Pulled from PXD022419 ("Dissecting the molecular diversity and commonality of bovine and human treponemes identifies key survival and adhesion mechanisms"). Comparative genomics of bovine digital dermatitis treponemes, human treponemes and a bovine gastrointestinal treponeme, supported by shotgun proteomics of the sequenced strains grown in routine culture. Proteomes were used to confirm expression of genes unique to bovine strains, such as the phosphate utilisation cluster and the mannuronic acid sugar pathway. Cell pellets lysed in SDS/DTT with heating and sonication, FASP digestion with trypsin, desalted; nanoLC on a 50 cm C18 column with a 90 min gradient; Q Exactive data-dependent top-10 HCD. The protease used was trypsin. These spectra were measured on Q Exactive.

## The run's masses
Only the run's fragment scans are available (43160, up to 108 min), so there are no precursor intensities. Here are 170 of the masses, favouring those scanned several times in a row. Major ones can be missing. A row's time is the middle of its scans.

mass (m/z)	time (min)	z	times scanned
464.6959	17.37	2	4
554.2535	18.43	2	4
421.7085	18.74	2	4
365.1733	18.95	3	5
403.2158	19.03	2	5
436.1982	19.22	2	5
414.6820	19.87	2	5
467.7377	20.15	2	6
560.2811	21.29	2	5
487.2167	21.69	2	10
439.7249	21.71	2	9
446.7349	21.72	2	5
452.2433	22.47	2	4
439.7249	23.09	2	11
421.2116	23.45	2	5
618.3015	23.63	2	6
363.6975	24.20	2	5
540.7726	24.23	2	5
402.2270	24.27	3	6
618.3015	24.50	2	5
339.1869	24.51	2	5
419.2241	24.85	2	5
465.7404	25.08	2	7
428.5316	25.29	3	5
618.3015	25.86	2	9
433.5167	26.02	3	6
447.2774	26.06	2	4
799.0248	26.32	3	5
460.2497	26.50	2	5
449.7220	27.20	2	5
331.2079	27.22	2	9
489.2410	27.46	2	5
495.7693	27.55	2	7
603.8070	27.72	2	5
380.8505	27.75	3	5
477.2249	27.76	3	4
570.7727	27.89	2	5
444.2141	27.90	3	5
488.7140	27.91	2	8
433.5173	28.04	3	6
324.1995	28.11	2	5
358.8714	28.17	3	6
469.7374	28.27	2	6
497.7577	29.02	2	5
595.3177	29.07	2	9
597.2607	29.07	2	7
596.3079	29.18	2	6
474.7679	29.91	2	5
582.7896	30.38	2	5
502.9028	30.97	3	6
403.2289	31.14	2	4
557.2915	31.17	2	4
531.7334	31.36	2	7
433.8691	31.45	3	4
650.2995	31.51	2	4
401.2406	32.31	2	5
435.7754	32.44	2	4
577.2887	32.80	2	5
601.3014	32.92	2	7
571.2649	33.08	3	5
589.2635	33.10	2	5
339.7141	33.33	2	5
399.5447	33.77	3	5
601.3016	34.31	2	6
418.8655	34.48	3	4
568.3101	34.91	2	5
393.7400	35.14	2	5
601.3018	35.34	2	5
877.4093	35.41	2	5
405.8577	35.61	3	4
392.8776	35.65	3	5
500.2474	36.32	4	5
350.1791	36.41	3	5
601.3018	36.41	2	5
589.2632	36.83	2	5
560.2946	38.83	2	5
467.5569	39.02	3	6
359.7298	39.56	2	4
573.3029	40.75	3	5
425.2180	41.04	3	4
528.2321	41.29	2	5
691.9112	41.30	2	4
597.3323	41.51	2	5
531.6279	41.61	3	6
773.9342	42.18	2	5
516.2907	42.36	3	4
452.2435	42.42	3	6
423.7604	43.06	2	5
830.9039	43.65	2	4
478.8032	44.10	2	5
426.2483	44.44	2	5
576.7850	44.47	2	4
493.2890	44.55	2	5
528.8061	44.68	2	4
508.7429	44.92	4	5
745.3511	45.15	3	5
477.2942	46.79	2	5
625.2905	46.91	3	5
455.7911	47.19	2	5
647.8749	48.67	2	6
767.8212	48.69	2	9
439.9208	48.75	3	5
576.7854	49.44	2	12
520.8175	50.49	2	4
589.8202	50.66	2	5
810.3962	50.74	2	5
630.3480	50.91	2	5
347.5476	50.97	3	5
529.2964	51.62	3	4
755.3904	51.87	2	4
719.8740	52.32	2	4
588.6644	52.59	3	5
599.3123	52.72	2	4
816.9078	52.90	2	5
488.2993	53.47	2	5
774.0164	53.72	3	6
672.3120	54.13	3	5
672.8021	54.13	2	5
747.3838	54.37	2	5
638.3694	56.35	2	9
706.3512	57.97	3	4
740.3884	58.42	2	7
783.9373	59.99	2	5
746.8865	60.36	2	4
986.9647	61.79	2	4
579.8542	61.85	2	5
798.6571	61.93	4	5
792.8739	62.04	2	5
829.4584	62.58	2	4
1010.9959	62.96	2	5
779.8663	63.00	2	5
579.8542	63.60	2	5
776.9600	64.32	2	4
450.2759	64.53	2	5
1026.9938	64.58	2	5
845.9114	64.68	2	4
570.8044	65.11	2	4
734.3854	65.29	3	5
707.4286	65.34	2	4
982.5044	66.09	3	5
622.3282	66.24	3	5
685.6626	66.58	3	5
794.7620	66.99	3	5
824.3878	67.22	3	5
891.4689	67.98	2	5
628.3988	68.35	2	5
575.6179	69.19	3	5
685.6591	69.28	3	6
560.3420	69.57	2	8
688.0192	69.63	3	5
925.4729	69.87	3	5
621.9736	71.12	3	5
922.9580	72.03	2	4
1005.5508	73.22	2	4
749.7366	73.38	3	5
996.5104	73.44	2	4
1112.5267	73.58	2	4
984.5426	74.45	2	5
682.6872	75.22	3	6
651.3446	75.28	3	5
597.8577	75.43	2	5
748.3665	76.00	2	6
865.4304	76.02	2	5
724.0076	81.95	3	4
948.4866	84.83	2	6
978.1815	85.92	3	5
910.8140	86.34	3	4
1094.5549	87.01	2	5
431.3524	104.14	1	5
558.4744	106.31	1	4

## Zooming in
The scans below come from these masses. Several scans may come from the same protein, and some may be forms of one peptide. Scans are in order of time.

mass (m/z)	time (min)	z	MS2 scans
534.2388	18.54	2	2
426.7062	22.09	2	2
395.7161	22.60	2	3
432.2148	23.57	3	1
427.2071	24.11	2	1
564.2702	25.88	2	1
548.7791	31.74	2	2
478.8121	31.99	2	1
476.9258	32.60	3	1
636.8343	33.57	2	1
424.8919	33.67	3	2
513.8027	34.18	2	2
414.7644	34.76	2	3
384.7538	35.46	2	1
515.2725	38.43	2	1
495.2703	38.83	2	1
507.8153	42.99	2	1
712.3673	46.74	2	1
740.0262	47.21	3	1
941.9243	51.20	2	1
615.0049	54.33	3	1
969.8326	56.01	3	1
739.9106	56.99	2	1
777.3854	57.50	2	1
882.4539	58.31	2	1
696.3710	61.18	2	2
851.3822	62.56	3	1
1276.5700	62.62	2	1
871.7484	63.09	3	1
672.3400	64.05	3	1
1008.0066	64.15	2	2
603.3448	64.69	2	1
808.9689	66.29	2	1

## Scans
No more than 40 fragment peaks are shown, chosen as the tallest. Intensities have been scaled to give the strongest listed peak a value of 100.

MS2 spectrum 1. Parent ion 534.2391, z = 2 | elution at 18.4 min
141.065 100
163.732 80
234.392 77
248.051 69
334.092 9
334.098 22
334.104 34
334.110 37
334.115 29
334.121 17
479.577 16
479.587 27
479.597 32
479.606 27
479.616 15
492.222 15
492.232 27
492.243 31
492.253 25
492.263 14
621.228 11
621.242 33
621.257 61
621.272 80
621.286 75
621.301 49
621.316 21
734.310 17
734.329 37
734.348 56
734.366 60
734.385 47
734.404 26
Top hit: GEM(ox)IETESR, 0.90
Source protein: ABC transporter permease (TPE_1413, S5ZZW2, Treponema pedis)
Fragment matches: 334.10 -> b3; 492.24 -> y4; 621.29 -> y5; 734.37 -> y6

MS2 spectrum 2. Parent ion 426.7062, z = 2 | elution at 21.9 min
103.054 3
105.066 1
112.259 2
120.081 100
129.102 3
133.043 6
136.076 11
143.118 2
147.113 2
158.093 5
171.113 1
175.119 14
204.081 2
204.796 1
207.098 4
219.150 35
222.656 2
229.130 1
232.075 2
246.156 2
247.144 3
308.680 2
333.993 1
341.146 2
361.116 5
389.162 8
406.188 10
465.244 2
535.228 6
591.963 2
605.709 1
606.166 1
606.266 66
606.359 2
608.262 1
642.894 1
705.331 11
Top hit: FVAEC(cam)AR, 0.99
Source protein: Glycine reductase complex protein GrdD (grdD, S5ZS10, Treponema pedis)
Fragment matches: 120.08 -> imm(F); 133.04 -> imm(C(cam)); 143.12 -> VA-CO internal; 158.09 -> y1-NH3; 171.11 -> VA internal; 175.12 -> y1; 204.08 -> C(cam)A-CO internal; 219.15 -> a2; 229.13 -> b2-H2O; 232.08 -> C(cam)A internal; 246.16 -> y2; 247.14 -> b2; 361.12 -> AEC(cam) internal; 389.16 -> y3-NH3; 406.19 -> y3; 535.23 -> y4; 606.27 -> y5; 705.33 -> y6

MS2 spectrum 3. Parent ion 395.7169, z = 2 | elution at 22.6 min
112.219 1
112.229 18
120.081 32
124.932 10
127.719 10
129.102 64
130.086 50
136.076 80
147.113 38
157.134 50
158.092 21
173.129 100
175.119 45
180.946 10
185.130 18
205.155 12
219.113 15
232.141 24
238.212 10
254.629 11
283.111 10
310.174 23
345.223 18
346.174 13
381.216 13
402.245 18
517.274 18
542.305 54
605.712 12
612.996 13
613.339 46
Top hit: no confident match

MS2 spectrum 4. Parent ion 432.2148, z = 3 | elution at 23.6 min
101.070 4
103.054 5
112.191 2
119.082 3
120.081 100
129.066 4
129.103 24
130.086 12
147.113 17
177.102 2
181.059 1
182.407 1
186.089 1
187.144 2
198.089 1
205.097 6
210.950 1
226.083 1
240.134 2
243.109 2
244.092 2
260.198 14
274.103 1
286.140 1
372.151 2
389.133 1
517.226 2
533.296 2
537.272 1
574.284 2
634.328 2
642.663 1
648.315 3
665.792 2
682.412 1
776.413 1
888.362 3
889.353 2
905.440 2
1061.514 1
Top hit: FGANEKDTGDIK, 0.99
Source protein: Small ribosomal subunit protein uS15 (rpsO, S5ZLJ9, Treponema pedis)
Fragment matches: 101.07 -> GA-CO internal; 120.08 -> imm(F); 129.07 -> GA internal; 129.10 -> y1-H2O; 130.09 -> y1-NH3; 147.11 -> y1; 177.10 -> a2; 186.09 -> AN internal; 205.10 -> b2; 226.08 -> NE-H2O internal; 243.11 -> GAN internal; 244.09 -> NE internal; 260.20 -> y2; 274.10 -> DTG internal; 286.14 -> GDI internal; 372.15 -> GANE internal; 389.13 -> DTGD internal; 533.30 -> y5; 574.28 -> y11^2+; 648.32 -> y6; 776.41 -> y7

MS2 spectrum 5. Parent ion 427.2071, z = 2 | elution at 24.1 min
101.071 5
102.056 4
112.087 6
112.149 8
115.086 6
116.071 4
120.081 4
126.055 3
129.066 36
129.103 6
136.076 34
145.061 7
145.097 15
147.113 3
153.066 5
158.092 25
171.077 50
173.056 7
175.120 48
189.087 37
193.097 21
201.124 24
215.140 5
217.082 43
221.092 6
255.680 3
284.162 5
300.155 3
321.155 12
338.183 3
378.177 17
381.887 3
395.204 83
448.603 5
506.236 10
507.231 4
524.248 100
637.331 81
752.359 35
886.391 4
Top hit: TDIEGYR, 0.95
Source protein: Small ribosomal subunit protein uS15 (rpsO, S5ZLJ9, Treponema pedis)
Fragment matches: 102.06 -> imm(E); 112.09 -> imm(R-NH3); 136.08 -> imm(Y); 158.09 -> y1-NH3; 175.12 -> y1; 189.09 -> a2; 193.10 -> GY-CO internal; 217.08 -> b2; 221.09 -> GY internal; 300.16 -> IEG internal; 321.16 -> y2-NH3; 338.18 -> y2; 378.18 -> y3-NH3; 395.20 -> y3; 506.24 -> y4-H2O; 524.25 -> y4; 637.33 -> y5; 752.36 -> y6

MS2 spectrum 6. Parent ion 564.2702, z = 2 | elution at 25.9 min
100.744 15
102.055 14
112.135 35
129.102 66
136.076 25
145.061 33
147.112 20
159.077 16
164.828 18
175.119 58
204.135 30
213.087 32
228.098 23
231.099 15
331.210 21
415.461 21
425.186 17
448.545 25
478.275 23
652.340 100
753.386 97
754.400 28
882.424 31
Top hit: none found

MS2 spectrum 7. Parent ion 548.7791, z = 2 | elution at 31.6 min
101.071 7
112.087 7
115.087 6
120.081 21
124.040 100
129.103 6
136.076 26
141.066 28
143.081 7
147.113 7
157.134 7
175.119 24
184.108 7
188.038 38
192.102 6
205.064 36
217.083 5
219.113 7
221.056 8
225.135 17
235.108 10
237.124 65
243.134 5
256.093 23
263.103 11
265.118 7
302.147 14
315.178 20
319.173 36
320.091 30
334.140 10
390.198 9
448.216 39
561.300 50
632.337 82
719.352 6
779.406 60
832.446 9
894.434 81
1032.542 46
Top hit: TYITDINEK, 0.90
Source protein: ABC-2 type transporter transmembrane domain-containing protein (TPE_0789, S5ZT38, Treponema pedis)
Fragment matches: 129.10 -> y1-H2O; 136.08 -> imm(Y); 147.11 -> y1; 237.12 -> a2; 265.12 -> b2; 390.20 -> y3; 719.35 -> y6; 832.45 -> y7
Probably mixed in: GM(ox)DFAIESGR (2+, m/z 549.75): 175.12 -> y1; 205.06 -> b2; 319.17 -> y3; 320.09 -> b3; 448.22 -> y4; 561.30 -> y5; 632.34 -> y6; 779.41 -> y7; 894.43 -> y8

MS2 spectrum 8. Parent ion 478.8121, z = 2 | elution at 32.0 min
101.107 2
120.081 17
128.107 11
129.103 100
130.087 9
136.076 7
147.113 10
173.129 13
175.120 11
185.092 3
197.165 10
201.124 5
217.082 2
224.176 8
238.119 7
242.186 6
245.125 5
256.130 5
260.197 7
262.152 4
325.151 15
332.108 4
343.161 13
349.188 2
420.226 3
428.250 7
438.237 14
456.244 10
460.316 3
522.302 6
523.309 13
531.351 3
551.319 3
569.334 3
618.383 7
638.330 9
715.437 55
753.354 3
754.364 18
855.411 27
Top hit: KLPSASIIK, 0.99
Source protein: ABC transporter permease (TPE_1413, S5ZZW2, Treponema pedis)
Fragment matches: 101.11 -> a1; 129.10 -> y1-H2O; 130.09 -> y1-NH3; 147.11 -> y1; 224.18 -> b2-H2O; 238.12 -> PSA-H2O internal; 242.19 -> b2; 256.13 -> PSA internal; 260.20 -> y2; 343.16 -> PSAS internal; 456.24 -> PSASI internal; 460.32 -> y4; 531.35 -> y5; 569.33 -> PSASII internal; 618.38 -> y6; 715.44 -> y7

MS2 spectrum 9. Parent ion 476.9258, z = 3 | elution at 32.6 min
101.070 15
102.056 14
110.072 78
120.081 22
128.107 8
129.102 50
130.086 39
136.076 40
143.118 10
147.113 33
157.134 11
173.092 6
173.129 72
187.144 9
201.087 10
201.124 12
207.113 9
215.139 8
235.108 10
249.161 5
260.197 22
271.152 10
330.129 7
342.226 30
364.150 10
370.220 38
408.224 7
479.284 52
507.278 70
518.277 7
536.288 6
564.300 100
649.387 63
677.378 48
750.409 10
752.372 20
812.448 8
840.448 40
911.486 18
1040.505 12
Top hit: RNVHGIYAEELK, 0.99
Source protein: Glycine reductase complex protein GrdD (grdD, S5ZS10, Treponema pedis)
Fragment matches: 102.06 -> imm(E); 110.07 -> imm(H); 129.10 -> y1-H2O; 130.09 -> y1-NH3; 136.08 -> imm(Y); 147.11 -> y1; 173.09 -> AE-CO internal; 201.09 -> AE internal; 207.11 -> YA-CO internal; 235.11 -> YA internal; 260.20 -> y2; 271.15 -> b2; 330.13 -> AEE internal; 342.23 -> a3; 364.15 -> YAE internal; 370.22 -> b3; 479.28 -> a4; 507.28 -> b4; 518.28 -> y4; 564.30 -> b5; 649.39 -> a6; 677.38 -> b6; 812.45 -> a7; 840.45 -> b7; 911.49 -> b8

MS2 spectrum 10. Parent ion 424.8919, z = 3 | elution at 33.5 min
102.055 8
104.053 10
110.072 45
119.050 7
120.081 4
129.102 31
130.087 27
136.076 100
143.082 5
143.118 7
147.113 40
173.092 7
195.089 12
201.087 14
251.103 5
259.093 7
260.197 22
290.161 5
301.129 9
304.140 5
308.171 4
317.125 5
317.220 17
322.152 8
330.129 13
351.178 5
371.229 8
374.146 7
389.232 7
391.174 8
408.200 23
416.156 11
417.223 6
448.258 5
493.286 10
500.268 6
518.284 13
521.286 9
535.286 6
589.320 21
Relative to scan 9, the neutral mass is about 156.10 Da lighter. Recurring here: scan 9's y1, y2 and y4. Shifted by that mass: that scan's b4 to 351.18 (b3 here), b5 to 408.20 (b4 here), b6 to 521.29 (b5 here).
Top hit: NVHGIYAEELK, 0.99
Source protein: Glycine reductase complex protein GrdD (grdD, S5ZS10, Treponema pedis)
Fragment matches: 102.06 -> imm(E); 110.07 -> imm(H); 129.10 -> y1-H2O; 130.09 -> y1-NH3; 136.08 -> imm(Y); 147.11 -> y1; 173.09 -> AE-CO internal; 195.09 -> HG internal; 201.09 -> AE internal; 259.09 -> EE internal; 260.20 -> y2; 308.17 -> HGI internal; 330.13 -> AEE internal; 351.18 -> b3; 371.23 -> y3-H2O; 391.17 -> b4-NH3; 408.20 -> b4; 493.29 -> a5; 500.27 -> y4-H2O; 518.28 -> y4; 521.29 -> b5; 589.32 -> y5

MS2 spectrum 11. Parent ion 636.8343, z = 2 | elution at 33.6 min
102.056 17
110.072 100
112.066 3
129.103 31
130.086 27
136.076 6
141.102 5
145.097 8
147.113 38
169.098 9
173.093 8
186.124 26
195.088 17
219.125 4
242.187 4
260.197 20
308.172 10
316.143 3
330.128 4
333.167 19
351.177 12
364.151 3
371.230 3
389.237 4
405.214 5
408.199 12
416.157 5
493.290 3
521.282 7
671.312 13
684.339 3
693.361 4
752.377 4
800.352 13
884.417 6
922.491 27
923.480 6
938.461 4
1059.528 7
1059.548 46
The same neutral mass as scan 10, at another charge and at about the same time. Shared peaks include that scan's b3, b4, b5, y1 and y2.
Top hit: NVHGIYAEELK, 0.99
Source protein: Glycine reductase complex protein GrdD (grdD, S5ZS10, Treponema pedis)
Fragment matches: 102.06 -> imm(E); 110.07 -> imm(H); 129.10 -> y1-H2O; 130.09 -> y1-NH3; 136.08 -> imm(Y); 147.11 -> y1; 186.12 -> a2; 195.09 -> HG internal; 242.19 -> y2-H2O; 260.20 -> y2; 308.17 -> HGI internal; 330.13 -> AEE internal; 333.17 -> b3-H2O; 351.18 -> b3; 364.15 -> YAE internal; 371.23 -> y3-H2O; 389.24 -> y3; 405.21 -> GIYA internal; 408.20 -> b4; 493.29 -> a5; 521.28 -> b5; 684.34 -> b6; 752.38 -> y6; 884.42 -> b8; 922.49 -> y8; 1059.55 -> y9

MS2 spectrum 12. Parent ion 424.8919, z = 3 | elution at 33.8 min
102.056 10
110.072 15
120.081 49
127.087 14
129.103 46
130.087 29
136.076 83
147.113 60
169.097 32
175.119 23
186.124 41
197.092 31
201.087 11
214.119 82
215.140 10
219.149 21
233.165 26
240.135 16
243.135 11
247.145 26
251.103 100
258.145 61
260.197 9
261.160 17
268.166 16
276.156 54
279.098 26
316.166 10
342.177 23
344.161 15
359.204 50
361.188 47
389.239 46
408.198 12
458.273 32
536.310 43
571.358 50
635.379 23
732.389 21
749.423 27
Same precursor as scan 10 and at about the same time. Recurring here: scan 10's b4, y1 and y2.
Top hit: NVHGIYAEELK, 0.99
Source protein: Glycine reductase complex protein GrdD (grdD, S5ZS10, Treponema pedis)
Fragment matches: 102.06 -> imm(E); 110.07 -> imm(H); 129.10 -> y1-H2O; 130.09 -> y1-NH3; 136.08 -> imm(Y); 147.11 -> y1; 186.12 -> a2; 197.09 -> b2-NH3; 214.12 -> b2; 260.20 -> y2; 389.24 -> y3; 408.20 -> b4

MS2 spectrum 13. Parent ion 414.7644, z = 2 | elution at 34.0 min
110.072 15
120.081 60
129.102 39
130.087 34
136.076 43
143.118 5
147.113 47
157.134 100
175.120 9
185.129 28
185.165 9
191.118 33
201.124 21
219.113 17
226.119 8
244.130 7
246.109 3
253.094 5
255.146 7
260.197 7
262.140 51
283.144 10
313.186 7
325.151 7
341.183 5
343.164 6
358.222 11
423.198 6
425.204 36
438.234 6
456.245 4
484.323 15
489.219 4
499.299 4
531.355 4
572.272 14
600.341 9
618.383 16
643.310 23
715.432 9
Against scan 8, this peptide measures about 128.10 Da lighter. The peaks in common include that scan's y1, y2, y5, y6 and y7.
Top hit: LPSASIIK, 0.99
Source protein: ABC transporter permease (TPE_1413, S5ZZW2, Treponema pedis)
Fragment matches: 129.10 -> y1-H2O; 130.09 -> y1-NH3; 147.11 -> y1; 260.20 -> y2; 358.22 -> y7^2+; 438.23 -> b5-H2O; 456.25 -> b5; 531.36 -> y5; 618.38 -> y6; 715.43 -> y7

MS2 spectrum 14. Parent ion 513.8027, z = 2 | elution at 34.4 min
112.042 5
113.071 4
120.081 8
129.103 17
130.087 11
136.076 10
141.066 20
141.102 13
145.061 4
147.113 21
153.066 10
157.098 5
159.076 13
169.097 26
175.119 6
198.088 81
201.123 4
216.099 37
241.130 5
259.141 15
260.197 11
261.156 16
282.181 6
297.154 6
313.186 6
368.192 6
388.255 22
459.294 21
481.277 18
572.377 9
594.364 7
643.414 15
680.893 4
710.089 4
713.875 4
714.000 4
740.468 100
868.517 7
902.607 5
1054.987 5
Top hit: ASGAPAIAGALK, 0.99
Source protein: Glycine reductase complex protein GrdD (grdD, S5ZS10, Treponema pedis)
Fragment matches: 129.10 -> y1-H2O; 130.09 -> y1-NH3; 141.07 -> b2-H2O; 141.10 -> AP-CO internal; 145.06 -> SG internal; 147.11 -> y1; 159.08 -> b2; 169.10 -> AP internal; 198.09 -> b3-H2O; 216.10 -> b3; 260.20 -> y2; 282.18 -> PAI internal; 297.15 -> GAPA internal; 313.19 -> AIAG internal; 388.26 -> y4; 459.29 -> y5; 481.28 -> PAIAGA internal; 572.38 -> y6; 643.41 -> y7; 740.47 -> y8; 868.52 -> y10

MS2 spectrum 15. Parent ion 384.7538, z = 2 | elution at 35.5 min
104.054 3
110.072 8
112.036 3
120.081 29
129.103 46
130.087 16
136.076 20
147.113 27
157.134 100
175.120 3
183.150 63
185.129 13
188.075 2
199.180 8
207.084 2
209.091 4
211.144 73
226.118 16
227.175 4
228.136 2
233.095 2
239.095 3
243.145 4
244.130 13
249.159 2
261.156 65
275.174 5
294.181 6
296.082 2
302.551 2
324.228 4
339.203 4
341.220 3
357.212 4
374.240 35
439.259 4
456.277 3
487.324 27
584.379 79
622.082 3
Top hit: ALPLINK, 0.90
Source protein: ABC-2 type transporter transmembrane domain-containing protein (TPE_0789, S5ZT38, Treponema pedis)
Fragment matches: 129.10 -> y1-H2O; 130.09 -> y1-NH3; 147.11 -> y1; 157.13 -> a2; 183.15 -> LP-CO internal; 185.13 -> b2; 199.18 -> LI-CO internal; 211.14 -> LP internal; 227.18 -> LI internal; 228.14 -> IN internal; 243.15 -> y2-H2O; 244.13 -> y2-NH3; 261.16 -> y2; 324.23 -> LPL internal; 341.22 -> LIN internal; 357.21 -> y3-NH3; 374.24 -> y3; 487.32 -> y4; 584.38 -> y5

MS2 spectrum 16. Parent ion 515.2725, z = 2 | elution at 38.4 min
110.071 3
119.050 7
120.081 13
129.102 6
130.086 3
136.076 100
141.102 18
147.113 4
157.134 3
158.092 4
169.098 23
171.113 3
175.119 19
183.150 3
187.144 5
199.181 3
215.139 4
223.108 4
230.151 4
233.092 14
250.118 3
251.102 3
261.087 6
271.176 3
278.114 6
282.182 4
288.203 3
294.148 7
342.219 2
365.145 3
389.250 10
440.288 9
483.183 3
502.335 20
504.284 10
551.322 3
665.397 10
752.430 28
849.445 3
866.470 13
Top hit: YNSYLTLR, 0.99
Source protein: ABC-2 type transporter transmembrane domain-containing protein (TPE_0789, S5ZT38, Treponema pedis)
Fragment matches: 136.08 -> imm(Y); 158.09 -> y1-NH3; 175.12 -> y1; 187.14 -> LT-CO internal; 215.14 -> LT internal; 223.11 -> SY-CO internal; 233.09 -> SY-H2O internal; 250.12 -> a2; 251.10 -> SY internal; 261.09 -> b2-NH3; 271.18 -> y2-NH3; 278.11 -> b2; 288.20 -> y2; 365.15 -> b3; 389.25 -> y3; 502.34 -> y4; 665.40 -> y5; 752.43 -> y6; 849.45 -> y7-NH3; 866.47 -> y7

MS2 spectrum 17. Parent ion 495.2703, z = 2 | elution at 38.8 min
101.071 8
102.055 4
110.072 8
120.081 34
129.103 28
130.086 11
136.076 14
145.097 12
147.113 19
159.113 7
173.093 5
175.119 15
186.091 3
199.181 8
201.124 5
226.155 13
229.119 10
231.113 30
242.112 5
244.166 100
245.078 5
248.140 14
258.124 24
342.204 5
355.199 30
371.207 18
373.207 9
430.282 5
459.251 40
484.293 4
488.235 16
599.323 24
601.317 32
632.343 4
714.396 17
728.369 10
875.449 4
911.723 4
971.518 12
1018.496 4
Top hit: QFILDEPK, 0.99
Source protein: OsmC family protein (TPE_1236, S6A3N6, Treponema pedis)
Fragment matches: 101.07 -> a1; 102.06 -> imm(E); 120.08 -> imm(F); 129.10 -> y1-H2O; 130.09 -> y1-NH3; 147.11 -> y1; 201.12 -> LD-CO internal; 226.16 -> y2-H2O; 229.12 -> LD internal; 244.17 -> y2; 245.08 -> DE internal; 248.14 -> a2; 258.12 -> b2-H2O; 342.20 -> ILD internal; 355.20 -> y3-H2O; 371.21 -> b3-H2O; 373.21 -> y3; 484.29 -> b4-H2O; 488.24 -> y4; 599.32 -> b5-H2O; 601.32 -> y5; 714.40 -> y6; 728.37 -> b6-H2O

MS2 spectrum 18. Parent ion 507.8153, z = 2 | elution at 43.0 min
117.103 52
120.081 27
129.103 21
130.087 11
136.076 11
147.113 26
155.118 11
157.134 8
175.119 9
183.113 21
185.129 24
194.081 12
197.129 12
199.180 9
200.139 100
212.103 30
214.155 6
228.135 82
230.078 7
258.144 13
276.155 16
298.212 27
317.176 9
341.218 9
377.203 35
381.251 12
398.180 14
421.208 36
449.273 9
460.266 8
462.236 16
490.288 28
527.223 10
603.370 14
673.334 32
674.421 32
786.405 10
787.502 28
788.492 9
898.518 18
Top hit: VQIALLTEK, 0.99
Source protein: Small ribosomal subunit protein uS15 (rpsO, S5ZLJ9, Treponema pedis)
Fragment matches: 129.10 -> y1-H2O; 130.09 -> y1-NH3; 147.11 -> y1; 157.13 -> IA-CO internal; 185.13 -> IA internal; 200.14 -> a2; 228.14 -> b2; 258.14 -> y2-H2O; 276.16 -> y2; 298.21 -> IAL internal; 341.22 -> b3; 377.20 -> y3; 449.27 -> y8-H2O^2+; 490.29 -> y4; 603.37 -> y5; 898.52 -> y8-NH3

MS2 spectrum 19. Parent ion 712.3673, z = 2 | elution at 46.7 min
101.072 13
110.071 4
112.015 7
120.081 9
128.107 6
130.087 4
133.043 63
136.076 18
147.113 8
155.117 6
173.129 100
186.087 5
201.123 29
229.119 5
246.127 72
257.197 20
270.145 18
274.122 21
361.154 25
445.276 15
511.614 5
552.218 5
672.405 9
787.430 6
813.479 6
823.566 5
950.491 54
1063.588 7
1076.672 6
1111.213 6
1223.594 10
Top hit: TVC(cam)IYDLNGQLK, 0.99
Source protein: Oleoyl-ACP hydrolase (TPE_1742, S6A491, Treponema pedis)
Fragment matches: 101.07 -> imm(Q); 130.09 -> y1-NH3; 133.04 -> imm(C(cam)); 136.08 -> imm(Y); 147.11 -> y1; 173.13 -> a2; 186.09 -> GQ internal; 201.12 -> b2; 229.12 -> DL internal; 246.13 -> C(cam)I-CO internal; 274.12 -> C(cam)I internal; 361.15 -> b3; 445.28 -> y4; 672.41 -> y6; 787.43 -> y7; 950.49 -> y8; 1063.59 -> y9; 1223.59 -> y10

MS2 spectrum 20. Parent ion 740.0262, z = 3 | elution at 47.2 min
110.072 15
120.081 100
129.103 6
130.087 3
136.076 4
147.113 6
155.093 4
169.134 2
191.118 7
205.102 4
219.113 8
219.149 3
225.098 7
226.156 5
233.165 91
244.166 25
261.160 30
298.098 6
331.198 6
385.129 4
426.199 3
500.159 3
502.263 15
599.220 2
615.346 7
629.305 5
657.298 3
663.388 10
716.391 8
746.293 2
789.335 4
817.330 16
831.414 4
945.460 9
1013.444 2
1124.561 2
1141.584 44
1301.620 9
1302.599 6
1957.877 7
Top hit: FIAFVDSHC(cam)PVNDTIGNSPK, 0.99
Source protein: OsmC family protein (TPE_1236, S6A3N6, Treponema pedis)
Fragment matches: 110.07 -> imm(H); 120.08 -> imm(F); 129.10 -> y1-H2O; 130.09 -> y1-NH3; 147.11 -> y1; 191.12 -> AF-CO internal; 219.11 -> AF internal; 225.10 -> SH internal; 226.16 -> y2-H2O; 233.17 -> a2; 244.17 -> y2; 261.16 -> b2; 298.10 -> HC(cam) internal; 331.20 -> y3; 385.13 -> SHC(cam) internal; 426.20 -> PVND internal; 500.16 -> DSHC(cam) internal; 502.26 -> y5; 615.35 -> y6; 716.39 -> y7; 831.41 -> y8; 945.46 -> y9; 1124.56 -> y11-NH3; 1141.58 -> y11; 1301.62 -> y12; 1957.88 -> y18

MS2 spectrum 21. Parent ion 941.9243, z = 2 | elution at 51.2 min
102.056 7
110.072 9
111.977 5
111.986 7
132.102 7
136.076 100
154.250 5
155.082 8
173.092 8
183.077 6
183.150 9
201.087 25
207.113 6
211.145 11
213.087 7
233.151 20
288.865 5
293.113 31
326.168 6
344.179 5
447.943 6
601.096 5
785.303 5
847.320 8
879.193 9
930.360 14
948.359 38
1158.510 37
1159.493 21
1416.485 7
Top hit: not identified

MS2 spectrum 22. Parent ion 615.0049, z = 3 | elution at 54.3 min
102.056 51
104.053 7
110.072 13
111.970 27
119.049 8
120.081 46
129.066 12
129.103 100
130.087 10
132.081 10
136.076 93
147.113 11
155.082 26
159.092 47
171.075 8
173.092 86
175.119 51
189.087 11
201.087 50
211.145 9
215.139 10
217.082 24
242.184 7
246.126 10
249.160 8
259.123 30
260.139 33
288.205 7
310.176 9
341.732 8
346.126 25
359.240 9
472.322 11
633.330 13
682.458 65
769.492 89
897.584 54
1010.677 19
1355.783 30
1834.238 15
Top hit: AETWSEELKSPLIAIR, 0.99
Source protein: Oleoyl-ACP hydrolase (TPE_1742, S6A491, Treponema pedis)
Fragment matches: 102.06 -> imm(E); 159.09 -> imm(W); 173.09 -> a2; 175.12 -> y1; 189.09 -> SE-CO internal; 201.09 -> b2; 211.15 -> PL internal; 217.08 -> SE internal; 242.18 -> LK internal; 288.21 -> y2; 341.73 -> y6^2+; 346.13 -> SEE internal; 359.24 -> y3; 472.32 -> y4; 682.46 -> y6; 769.49 -> y7; 897.58 -> y8; 1010.68 -> y9; 1355.78 -> y12

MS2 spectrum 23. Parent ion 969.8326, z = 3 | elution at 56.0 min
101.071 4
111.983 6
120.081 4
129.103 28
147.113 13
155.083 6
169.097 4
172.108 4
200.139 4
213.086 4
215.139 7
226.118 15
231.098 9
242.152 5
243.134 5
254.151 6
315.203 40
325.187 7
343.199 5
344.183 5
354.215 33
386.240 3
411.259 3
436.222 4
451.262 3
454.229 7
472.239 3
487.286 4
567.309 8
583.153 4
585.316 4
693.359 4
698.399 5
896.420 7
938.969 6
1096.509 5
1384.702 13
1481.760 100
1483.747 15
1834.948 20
Top hit: AGLTELLEDMPGAKPPAASQNTEVTAPAK, 0.90
Source protein: Glycine reductase complex protein GrdD (grdD, S5ZS10, Treponema pedis)
Fragment matches: 101.07 -> a2; 129.10 -> y1-H2O; 147.11 -> y1; 155.08 -> PG internal; 169.10 -> PA internal; 200.14 -> y2-H2O; 213.09 -> TE-H2O internal; 215.14 -> LT internal; 226.12 -> PGA internal; 231.10 -> TE internal; 242.15 -> b3; 243.13 -> EL internal; 315.20 -> y3; 325.19 -> b4-H2O; 343.20 -> b4; 344.18 -> LTE internal; 354.22 -> PGAK internal; 386.24 -> y4; 454.23 -> b5-H2O; 472.24 -> b5; 487.29 -> y5; 567.31 -> b6-H2O; 585.32 -> b6; 698.40 -> b7; 1384.70 -> y14; 1481.76 -> y15; 1834.95 -> y19

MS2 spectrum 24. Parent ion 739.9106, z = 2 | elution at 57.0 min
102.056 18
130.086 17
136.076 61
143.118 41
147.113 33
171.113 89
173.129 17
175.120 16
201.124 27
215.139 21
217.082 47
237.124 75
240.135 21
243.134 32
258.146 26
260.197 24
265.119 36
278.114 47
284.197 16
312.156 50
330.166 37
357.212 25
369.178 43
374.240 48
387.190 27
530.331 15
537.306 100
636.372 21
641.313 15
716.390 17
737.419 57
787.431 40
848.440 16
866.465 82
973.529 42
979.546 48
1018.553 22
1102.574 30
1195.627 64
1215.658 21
Top hit: IGLSEIETVYNIK, 0.99
Source protein: OsmC family protein (TPE_1236, S6A3N6, Treponema pedis)
Fragment matches: 102.06 -> imm(E); 130.09 -> y1-NH3; 136.08 -> imm(Y); 143.12 -> a2; 147.11 -> y1; 171.11 -> b2; 173.13 -> LS-CO internal; 201.12 -> LS internal; 215.14 -> EI-CO internal; 217.08 -> SE internal; 240.14 -> GLS-H2O internal; 243.13 -> EI internal; 258.15 -> GLS internal; 260.20 -> y2; 278.11 -> YN internal; 284.20 -> b3; 312.16 -> LSE-H2O internal; 330.17 -> LSE internal; 357.21 -> y3-NH3; 374.24 -> y3; 387.19 -> GLSE internal; 537.31 -> y4; 636.37 -> y5; 737.42 -> y6; 866.47 -> y7; 979.55 -> y8; 1195.63 -> y10

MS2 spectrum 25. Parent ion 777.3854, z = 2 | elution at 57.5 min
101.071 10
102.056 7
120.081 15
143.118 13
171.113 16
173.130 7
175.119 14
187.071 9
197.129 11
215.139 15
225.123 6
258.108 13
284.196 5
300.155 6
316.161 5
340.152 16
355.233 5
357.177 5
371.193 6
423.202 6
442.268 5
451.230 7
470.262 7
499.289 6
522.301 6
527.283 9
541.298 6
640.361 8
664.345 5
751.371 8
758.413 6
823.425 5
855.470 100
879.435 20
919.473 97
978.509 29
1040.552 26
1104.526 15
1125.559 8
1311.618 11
Top hit: EIDAFVQNDFSLR, 0.99
Source protein: ABC-2 type transporter transmembrane domain-containing protein (TPE_0789, S5ZT38, Treponema pedis)
Fragment matches: 101.07 -> imm(Q); 102.06 -> a1; 120.08 -> imm(F); 175.12 -> y1; 215.14 -> a2; 225.12 -> b2-H2O; 340.15 -> b3-H2O; 522.30 -> y4; 751.37 -> y6; 879.44 -> y7; 978.51 -> y8; 1125.56 -> y9; 1311.62 -> y11
Probably mixed in: IGEAVGIIAAQSIGQPGTQLTM(ox)R (3+, m/z 776.42): 171.11 -> b2; 300.16 -> b3; 371.19 -> b4; 423.20 -> y3; 470.26 -> b5; 527.28 -> b6; 640.36 -> b7; 664.35 -> y5

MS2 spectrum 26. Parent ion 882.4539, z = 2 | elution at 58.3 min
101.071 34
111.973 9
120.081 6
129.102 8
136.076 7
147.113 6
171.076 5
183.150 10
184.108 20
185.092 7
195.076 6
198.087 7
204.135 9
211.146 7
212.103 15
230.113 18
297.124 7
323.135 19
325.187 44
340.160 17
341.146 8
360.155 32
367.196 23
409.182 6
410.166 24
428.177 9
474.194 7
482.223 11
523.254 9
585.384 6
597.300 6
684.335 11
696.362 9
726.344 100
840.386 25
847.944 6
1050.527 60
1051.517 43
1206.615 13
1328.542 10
Top hit: QTQSLGVPINPFDYGK, 0.99
Source protein: ABC-2 type transporter transmembrane domain-containing protein (TPE_0789, S5ZT38, Treponema pedis)
Fragment matches: 101.07 -> a1; 120.08 -> imm(F); 129.10 -> y1-H2O; 136.08 -> imm(Y); 147.11 -> y1; 183.15 -> PI-CO internal; 204.14 -> y2; 211.15 -> PI internal; 212.10 -> b2-H2O; 230.11 -> b2; 325.19 -> PIN internal; 340.16 -> b3-H2O; 341.15 -> b3-NH3; 360.16 -> PFD internal; 367.20 -> y3; 428.18 -> b4-NH3; 474.19 -> NPFD internal; 482.22 -> y4; 597.30 -> b6-H2O; 684.34 -> PINPFD internal; 696.36 -> b7-H2O; 726.34 -> y6; 840.39 -> y7; 1050.53 -> y9; 1206.62 -> y11

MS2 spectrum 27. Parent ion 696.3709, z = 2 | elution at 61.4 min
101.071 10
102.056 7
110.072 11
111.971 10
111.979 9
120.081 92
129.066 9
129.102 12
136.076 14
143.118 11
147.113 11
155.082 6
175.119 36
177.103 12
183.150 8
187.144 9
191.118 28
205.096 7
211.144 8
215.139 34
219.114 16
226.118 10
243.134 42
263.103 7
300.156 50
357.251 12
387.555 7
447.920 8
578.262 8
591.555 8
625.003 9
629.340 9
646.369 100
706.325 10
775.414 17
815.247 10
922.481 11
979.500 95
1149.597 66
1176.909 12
Top hit: IEGLGFEPLFNR, 0.99
Source protein: Penicillin-binding protein (TPE_0168, S6A7T8, Treponema pedis)
Fragment matches: 102.06 -> imm(E); 120.08 -> imm(F); 175.12 -> y1; 177.10 -> GF-CO internal; 183.15 -> PL-CO internal; 205.10 -> GF internal; 211.14 -> PL internal; 215.14 -> a2; 243.13 -> b2; 300.16 -> b3; 629.34 -> y5-NH3; 646.37 -> y5; 775.41 -> y6; 922.48 -> y7; 979.50 -> y8; 1149.60 -> y10

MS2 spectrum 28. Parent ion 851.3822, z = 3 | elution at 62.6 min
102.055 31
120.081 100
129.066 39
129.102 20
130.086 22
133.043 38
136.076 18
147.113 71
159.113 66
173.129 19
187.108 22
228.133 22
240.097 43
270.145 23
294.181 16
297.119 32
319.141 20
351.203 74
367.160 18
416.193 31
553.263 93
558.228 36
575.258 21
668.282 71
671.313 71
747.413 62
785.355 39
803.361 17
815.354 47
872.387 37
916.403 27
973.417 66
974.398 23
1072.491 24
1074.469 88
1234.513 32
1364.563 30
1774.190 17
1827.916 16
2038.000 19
Top hit: QQGFNLDSISVEC(cam)TGTFDSDGFK, 0.99
Source protein: OsmC family protein (TPE_1236, S6A3N6, Treponema pedis)
Fragment matches: 102.06 -> imm(E); 120.08 -> imm(F); 129.10 -> y1-H2O; 130.09 -> y1-NH3; 133.04 -> imm(C(cam)); 147.11 -> y1; 159.11 -> SV-CO internal; 187.11 -> SV internal; 228.13 -> NL internal; 240.10 -> b2-NH3; 294.18 -> y2; 297.12 -> b3-NH3; 319.14 -> GFN internal; 351.20 -> y3; 553.26 -> y5; 558.23 -> b5-NH3; 575.26 -> b5; 668.28 -> y6; 671.31 -> b6-NH3; 785.36 -> b7-H2O; 803.36 -> b7; 815.35 -> y7; 872.39 -> b8-H2O; 916.40 -> y8; 973.42 -> y9; 1072.49 -> b10-H2O; 1074.47 -> y10; 1234.51 -> y11

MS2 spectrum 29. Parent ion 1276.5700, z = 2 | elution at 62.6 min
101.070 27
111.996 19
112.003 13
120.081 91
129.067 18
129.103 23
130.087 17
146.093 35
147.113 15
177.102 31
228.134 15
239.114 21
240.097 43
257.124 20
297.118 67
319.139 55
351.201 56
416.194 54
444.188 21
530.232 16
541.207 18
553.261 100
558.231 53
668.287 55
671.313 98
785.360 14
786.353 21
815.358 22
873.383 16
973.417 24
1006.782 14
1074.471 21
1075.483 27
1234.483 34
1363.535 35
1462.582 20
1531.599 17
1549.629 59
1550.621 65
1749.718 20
The same neutral mass as scan 28, at another charge and at about the same time. The peaks in common include that scan's y1, y3, y5, y6, y7, y9 and y10.
Top hit: QQGFNLDSISVEC(cam)TGTFDSDGFK, 0.99
Source protein: OsmC family protein (TPE_1236, S6A3N6, Treponema pedis)
Fragment matches: 101.07 -> a1; 120.08 -> imm(F); 129.10 -> y1-H2O; 130.09 -> y1-NH3; 147.11 -> y1; 228.13 -> NL internal; 239.11 -> b2-H2O; 240.10 -> b2-NH3; 257.12 -> b2; 297.12 -> b3-NH3; 319.14 -> GFN internal; 351.20 -> y3; 444.19 -> b4-NH3; 553.26 -> y5; 558.23 -> b5-NH3; 668.29 -> y6; 671.31 -> b6-NH3; 785.36 -> b7-H2O; 786.35 -> b7-NH3; 815.36 -> y7; 873.38 -> b8-NH3; 973.42 -> y9; 1074.47 -> y10; 1075.48 -> y10 isotope; 1234.48 -> y11; 1363.54 -> y12; 1549.63 -> y14; 1550.62 -> y14 isotope

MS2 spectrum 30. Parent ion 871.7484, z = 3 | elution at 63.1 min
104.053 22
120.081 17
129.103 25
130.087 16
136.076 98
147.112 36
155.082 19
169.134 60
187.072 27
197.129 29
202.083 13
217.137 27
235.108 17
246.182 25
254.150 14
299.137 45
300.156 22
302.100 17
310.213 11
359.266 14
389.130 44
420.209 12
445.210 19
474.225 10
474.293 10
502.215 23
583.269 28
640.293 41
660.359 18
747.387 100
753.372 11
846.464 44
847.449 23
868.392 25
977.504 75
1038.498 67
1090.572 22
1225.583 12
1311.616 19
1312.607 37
Top hit: EGIYAETGMGC(cam)TGPVIMVSGEDIVK, 0.90
Source protein: Glycine reductase complex protein GrdD (grdD, S5ZS10, Treponema pedis)
Fragment matches: 104.05 -> imm(M); 129.10 -> y1-H2O; 130.09 -> y1-NH3; 136.08 -> imm(Y); 147.11 -> y1; 155.08 -> GP internal; 169.13 -> PV-CO internal; 187.07 -> b2; 197.13 -> PV internal; 235.11 -> YA internal; 246.18 -> y2; 254.15 -> GPV internal; 300.16 -> b3; 302.10 -> GED internal; 310.21 -> PVI internal; 359.27 -> y3; 389.13 -> SGED internal; 445.21 -> b4-H2O; 474.29 -> y4; 660.36 -> y6; 747.39 -> y7; 846.46 -> y8; 977.50 -> y9; 1090.57 -> y10
Probably mixed in: GSATLSWGIDLGYGTDK (2+, m/z 870.93): 420.21 -> y4; 583.27 -> y5; 640.29 -> y6; 1311.62 -> y12

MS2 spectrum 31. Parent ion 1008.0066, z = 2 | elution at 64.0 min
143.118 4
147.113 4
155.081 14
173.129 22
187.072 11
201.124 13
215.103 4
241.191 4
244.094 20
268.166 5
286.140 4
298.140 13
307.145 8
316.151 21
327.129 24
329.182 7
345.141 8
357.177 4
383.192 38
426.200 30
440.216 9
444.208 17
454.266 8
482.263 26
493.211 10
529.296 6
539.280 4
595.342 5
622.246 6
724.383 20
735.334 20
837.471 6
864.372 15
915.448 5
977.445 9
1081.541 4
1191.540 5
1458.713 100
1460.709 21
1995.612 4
Top hit: TVDAGIPGIDVIEIEDAC(cam)K, 0.99
Source protein: Glycine reductase complex protein GrdD (grdD, S5ZS10, Treponema pedis)
Fragment matches: 147.11 -> y1; 155.08 -> PG internal; 173.13 -> a2; 187.07 -> DA internal; 201.12 -> b2; 215.10 -> VD internal; 244.09 -> DAG internal; 268.17 -> GIP internal; 286.14 -> VDA internal; 298.14 -> b3-H2O; 307.15 -> y2; 316.15 -> b3; 357.18 -> DAGI internal; 383.19 -> PGID internal; 426.20 -> b5-H2O; 444.21 -> b5; 482.26 -> PGIDV internal; 493.21 -> y4; 539.28 -> b6-H2O; 595.34 -> PGIDVI internal; 622.25 -> y5; 735.33 -> y6; 864.37 -> y7; 977.45 -> y8; 1191.54 -> y10; 1458.71 -> y13

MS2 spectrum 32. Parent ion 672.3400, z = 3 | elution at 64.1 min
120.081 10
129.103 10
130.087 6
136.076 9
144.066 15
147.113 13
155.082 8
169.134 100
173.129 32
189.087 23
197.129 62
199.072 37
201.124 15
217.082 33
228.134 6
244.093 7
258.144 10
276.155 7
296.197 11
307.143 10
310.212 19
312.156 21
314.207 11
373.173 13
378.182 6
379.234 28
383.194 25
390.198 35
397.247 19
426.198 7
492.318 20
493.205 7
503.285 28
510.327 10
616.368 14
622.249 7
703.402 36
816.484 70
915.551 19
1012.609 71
Same neutral mass as scan 31, at another charge and at about the same time. Recurring here: that scan's b2, y1, y2, y4 and y5.
Top hit: TVDAGIPGIDVIEIEDAC(cam)K, 0.90
Source protein: Glycine reductase complex protein GrdD (grdD, S5ZS10, Treponema pedis)
Fragment matches: 129.10 -> y1-H2O; 130.09 -> y1-NH3; 147.11 -> y1; 173.13 -> a2; 201.12 -> b2; 307.14 -> y2; 378.18 -> y3; 426.20 -> b5-H2O; 493.21 -> y4; 622.25 -> y5
Probably mixed in: DTLPVLSIINEK (2+, m/z 671.39): 217.08 -> b2; 276.16 -> y2; 390.20 -> y3; 503.29 -> y4; 616.37 -> y5; 703.40 -> y6; 816.48 -> y7; 915.55 -> y8; 1012.61 -> y9

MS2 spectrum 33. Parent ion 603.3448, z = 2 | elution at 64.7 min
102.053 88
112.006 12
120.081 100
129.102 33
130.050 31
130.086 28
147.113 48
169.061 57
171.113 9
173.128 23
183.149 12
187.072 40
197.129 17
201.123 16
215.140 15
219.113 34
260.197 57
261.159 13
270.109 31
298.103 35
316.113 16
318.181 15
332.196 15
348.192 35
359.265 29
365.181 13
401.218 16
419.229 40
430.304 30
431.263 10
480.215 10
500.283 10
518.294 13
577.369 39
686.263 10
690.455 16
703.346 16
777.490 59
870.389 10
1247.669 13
Top hit: EGELSLFAVLK, 0.99
Source protein: Oleoyl-ACP hydrolase (TPE_1742, S6A491, Treponema pedis)
Fragment matches: 102.05 -> a1; 120.08 -> imm(F); 129.10 -> y1-H2O; 130.09 -> y1-NH3; 147.11 -> y1; 169.06 -> b2-H2O; 171.11 -> AV internal; 173.13 -> LS-CO internal; 187.07 -> b2; 201.12 -> LS internal; 219.11 -> FA internal; 260.20 -> y2; 261.16 -> LF internal; 298.10 -> b3-H2O; 316.11 -> b3; 318.18 -> FAV internal; 332.20 -> LFA internal; 348.19 -> SLF internal; 359.27 -> y3; 419.23 -> SLFA internal; 430.30 -> y4; 431.26 -> LFAV internal; 577.37 -> y5; 690.46 -> y6; 777.49 -> y7

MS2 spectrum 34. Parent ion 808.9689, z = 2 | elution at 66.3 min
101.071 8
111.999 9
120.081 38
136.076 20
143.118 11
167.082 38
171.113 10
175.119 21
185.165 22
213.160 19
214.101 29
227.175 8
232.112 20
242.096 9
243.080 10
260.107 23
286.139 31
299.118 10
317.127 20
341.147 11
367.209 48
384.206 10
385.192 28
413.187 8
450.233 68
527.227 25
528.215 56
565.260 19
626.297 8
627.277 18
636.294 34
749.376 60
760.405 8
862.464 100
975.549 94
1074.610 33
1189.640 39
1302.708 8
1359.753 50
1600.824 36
Top hit: no reliable match
Some peaks fit a peptide that may have been co-isolated: QMGLDVLLLADSTSR (2+, m/z 809.93): 175.12 -> y1; 260.11 -> b2; 317.13 -> b3; 450.23 -> y4; 565.26 -> y5; 636.29 -> y6; 749.38 -> y7; 862.46 -> y8; 975.55 -> y9; 1074.61 -> y10; 1189.64 -> y11; 1359.75 -> y13

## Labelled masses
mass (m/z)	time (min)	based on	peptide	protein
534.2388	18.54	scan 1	GEM(ox)IETESR	ABC transporter permease (S5ZZW2)
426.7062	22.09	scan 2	FVAEC(cam)AR	grdD
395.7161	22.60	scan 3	unknown	-
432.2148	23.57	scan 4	FGANEKDTGDIK	rpsO
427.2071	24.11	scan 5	TDIEGYR	rpsO
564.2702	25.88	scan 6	unknown	-
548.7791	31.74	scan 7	TYITDINEK	ABC-2 type transporter transmembrane domain-containing protein (S5ZT38)
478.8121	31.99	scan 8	KLPSASIIK	ABC transporter permease (S5ZZW2)
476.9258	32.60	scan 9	RNVHGIYAEELK	grdD
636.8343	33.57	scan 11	NVHGIYAEELK	grdD
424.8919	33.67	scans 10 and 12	NVHGIYAEELK	grdD
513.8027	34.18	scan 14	ASGAPAIAGALK	grdD
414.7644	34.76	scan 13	LPSASIIK	ABC transporter permease (S5ZZW2)
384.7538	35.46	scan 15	ALPLINK	ABC-2 type transporter transmembrane domain-containing protein (S5ZT38)
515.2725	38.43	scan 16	YNSYLTLR	ABC-2 type transporter transmembrane domain-containing protein (S5ZT38)
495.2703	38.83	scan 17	QFILDEPK	OsmC family protein (S6A3N6)
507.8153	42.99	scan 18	VQIALLTEK	rpsO
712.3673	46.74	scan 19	TVC(cam)IYDLNGQLK	Oleoyl-ACP hydrolase (S6A491)
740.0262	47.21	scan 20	FIAFVDSHC(cam)PVNDTIGNSPK	OsmC family protein (S6A3N6)
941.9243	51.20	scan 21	unknown	-
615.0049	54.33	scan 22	AETWSEELKSPLIAIR	Oleoyl-ACP hydrolase (S6A491)
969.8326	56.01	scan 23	AGLTELLEDMPGAKPPAASQNTEVTAPAK	grdD
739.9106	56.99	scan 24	IGLSEIETVYNIK	OsmC family protein (S6A3N6)
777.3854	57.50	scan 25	EIDAFVQNDFSLR	ABC-2 type transporter transmembrane domain-containing protein (S5ZT38)
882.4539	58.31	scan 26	QTQSLGVPINPFDYGK	ABC-2 type transporter transmembrane domain-containing protein (S5ZT38)
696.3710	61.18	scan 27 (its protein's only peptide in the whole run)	IEGLGFEPLFNR	Penicillin-binding protein (S6A7T8) (rests on one peptide)
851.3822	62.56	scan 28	QQGFNLDSISVEC(cam)TGTFDSDGFK	OsmC family protein (S6A3N6)
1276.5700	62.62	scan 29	QQGFNLDSISVEC(cam)TGTFDSDGFK	OsmC family protein (S6A3N6)
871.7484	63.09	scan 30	EGIYAETGMGC(cam)TGPVIMVSGEDIVK	grdD
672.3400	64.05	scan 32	TVDAGIPGIDVIEIEDAC(cam)K	grdD
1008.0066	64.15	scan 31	TVDAGIPGIDVIEIEDAC(cam)K	grdD
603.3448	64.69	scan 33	EGELSLFAVLK	Oleoyl-ACP hydrolase (S6A491)
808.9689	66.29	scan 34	unknown	-

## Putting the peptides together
- Scans 1, 8 and 13: 3 peptides of ABC transporter permease (TPE_1413, S5ZZW2, Treponema pedis). These scans cover residues 174-182 and 364-372 of its 375 residues.
- Scans 2, 9, 10, 11, 12, 14, 23, 30, 31 and 32: 7 peptides of Glycine reductase complex protein GrdD (grdD, S5ZS10, Treponema pedis). These scans cover residues 261-291, 296-324, 326-344 and 349-373 of its 384 residues.
- Scans 4, 5 and 18: 3 peptides of Small ribosomal subunit protein uS15 (rpsO, S5ZLJ9, Treponema pedis). These scans cover residues 15-35 and 73-79 of its 89 residues.
- Scans 7, 15, 16, 25 and 26: 5 peptides of ABC-2 type transporter transmembrane domain-containing protein (TPE_0789, S5ZT38, Treponema pedis). These scans cover residues 8-15, 87-99, 119-143 and 290-296 of its 349 residues.
- Scans 17, 20, 24, 28 and 29: 4 peptides of OsmC family protein (TPE_1236, S6A3N6, Treponema pedis). These scans cover residues 28-35, 68-90, 98-110 and 121-140 of its 148 residues.
- Scans 19, 22 and 33: 3 peptides of Oleoyl-ACP hydrolase (TPE_1742, S6A491, Treponema pedis). These scans cover residues 17-27, 75-90 and 222-233 of its 239 residues.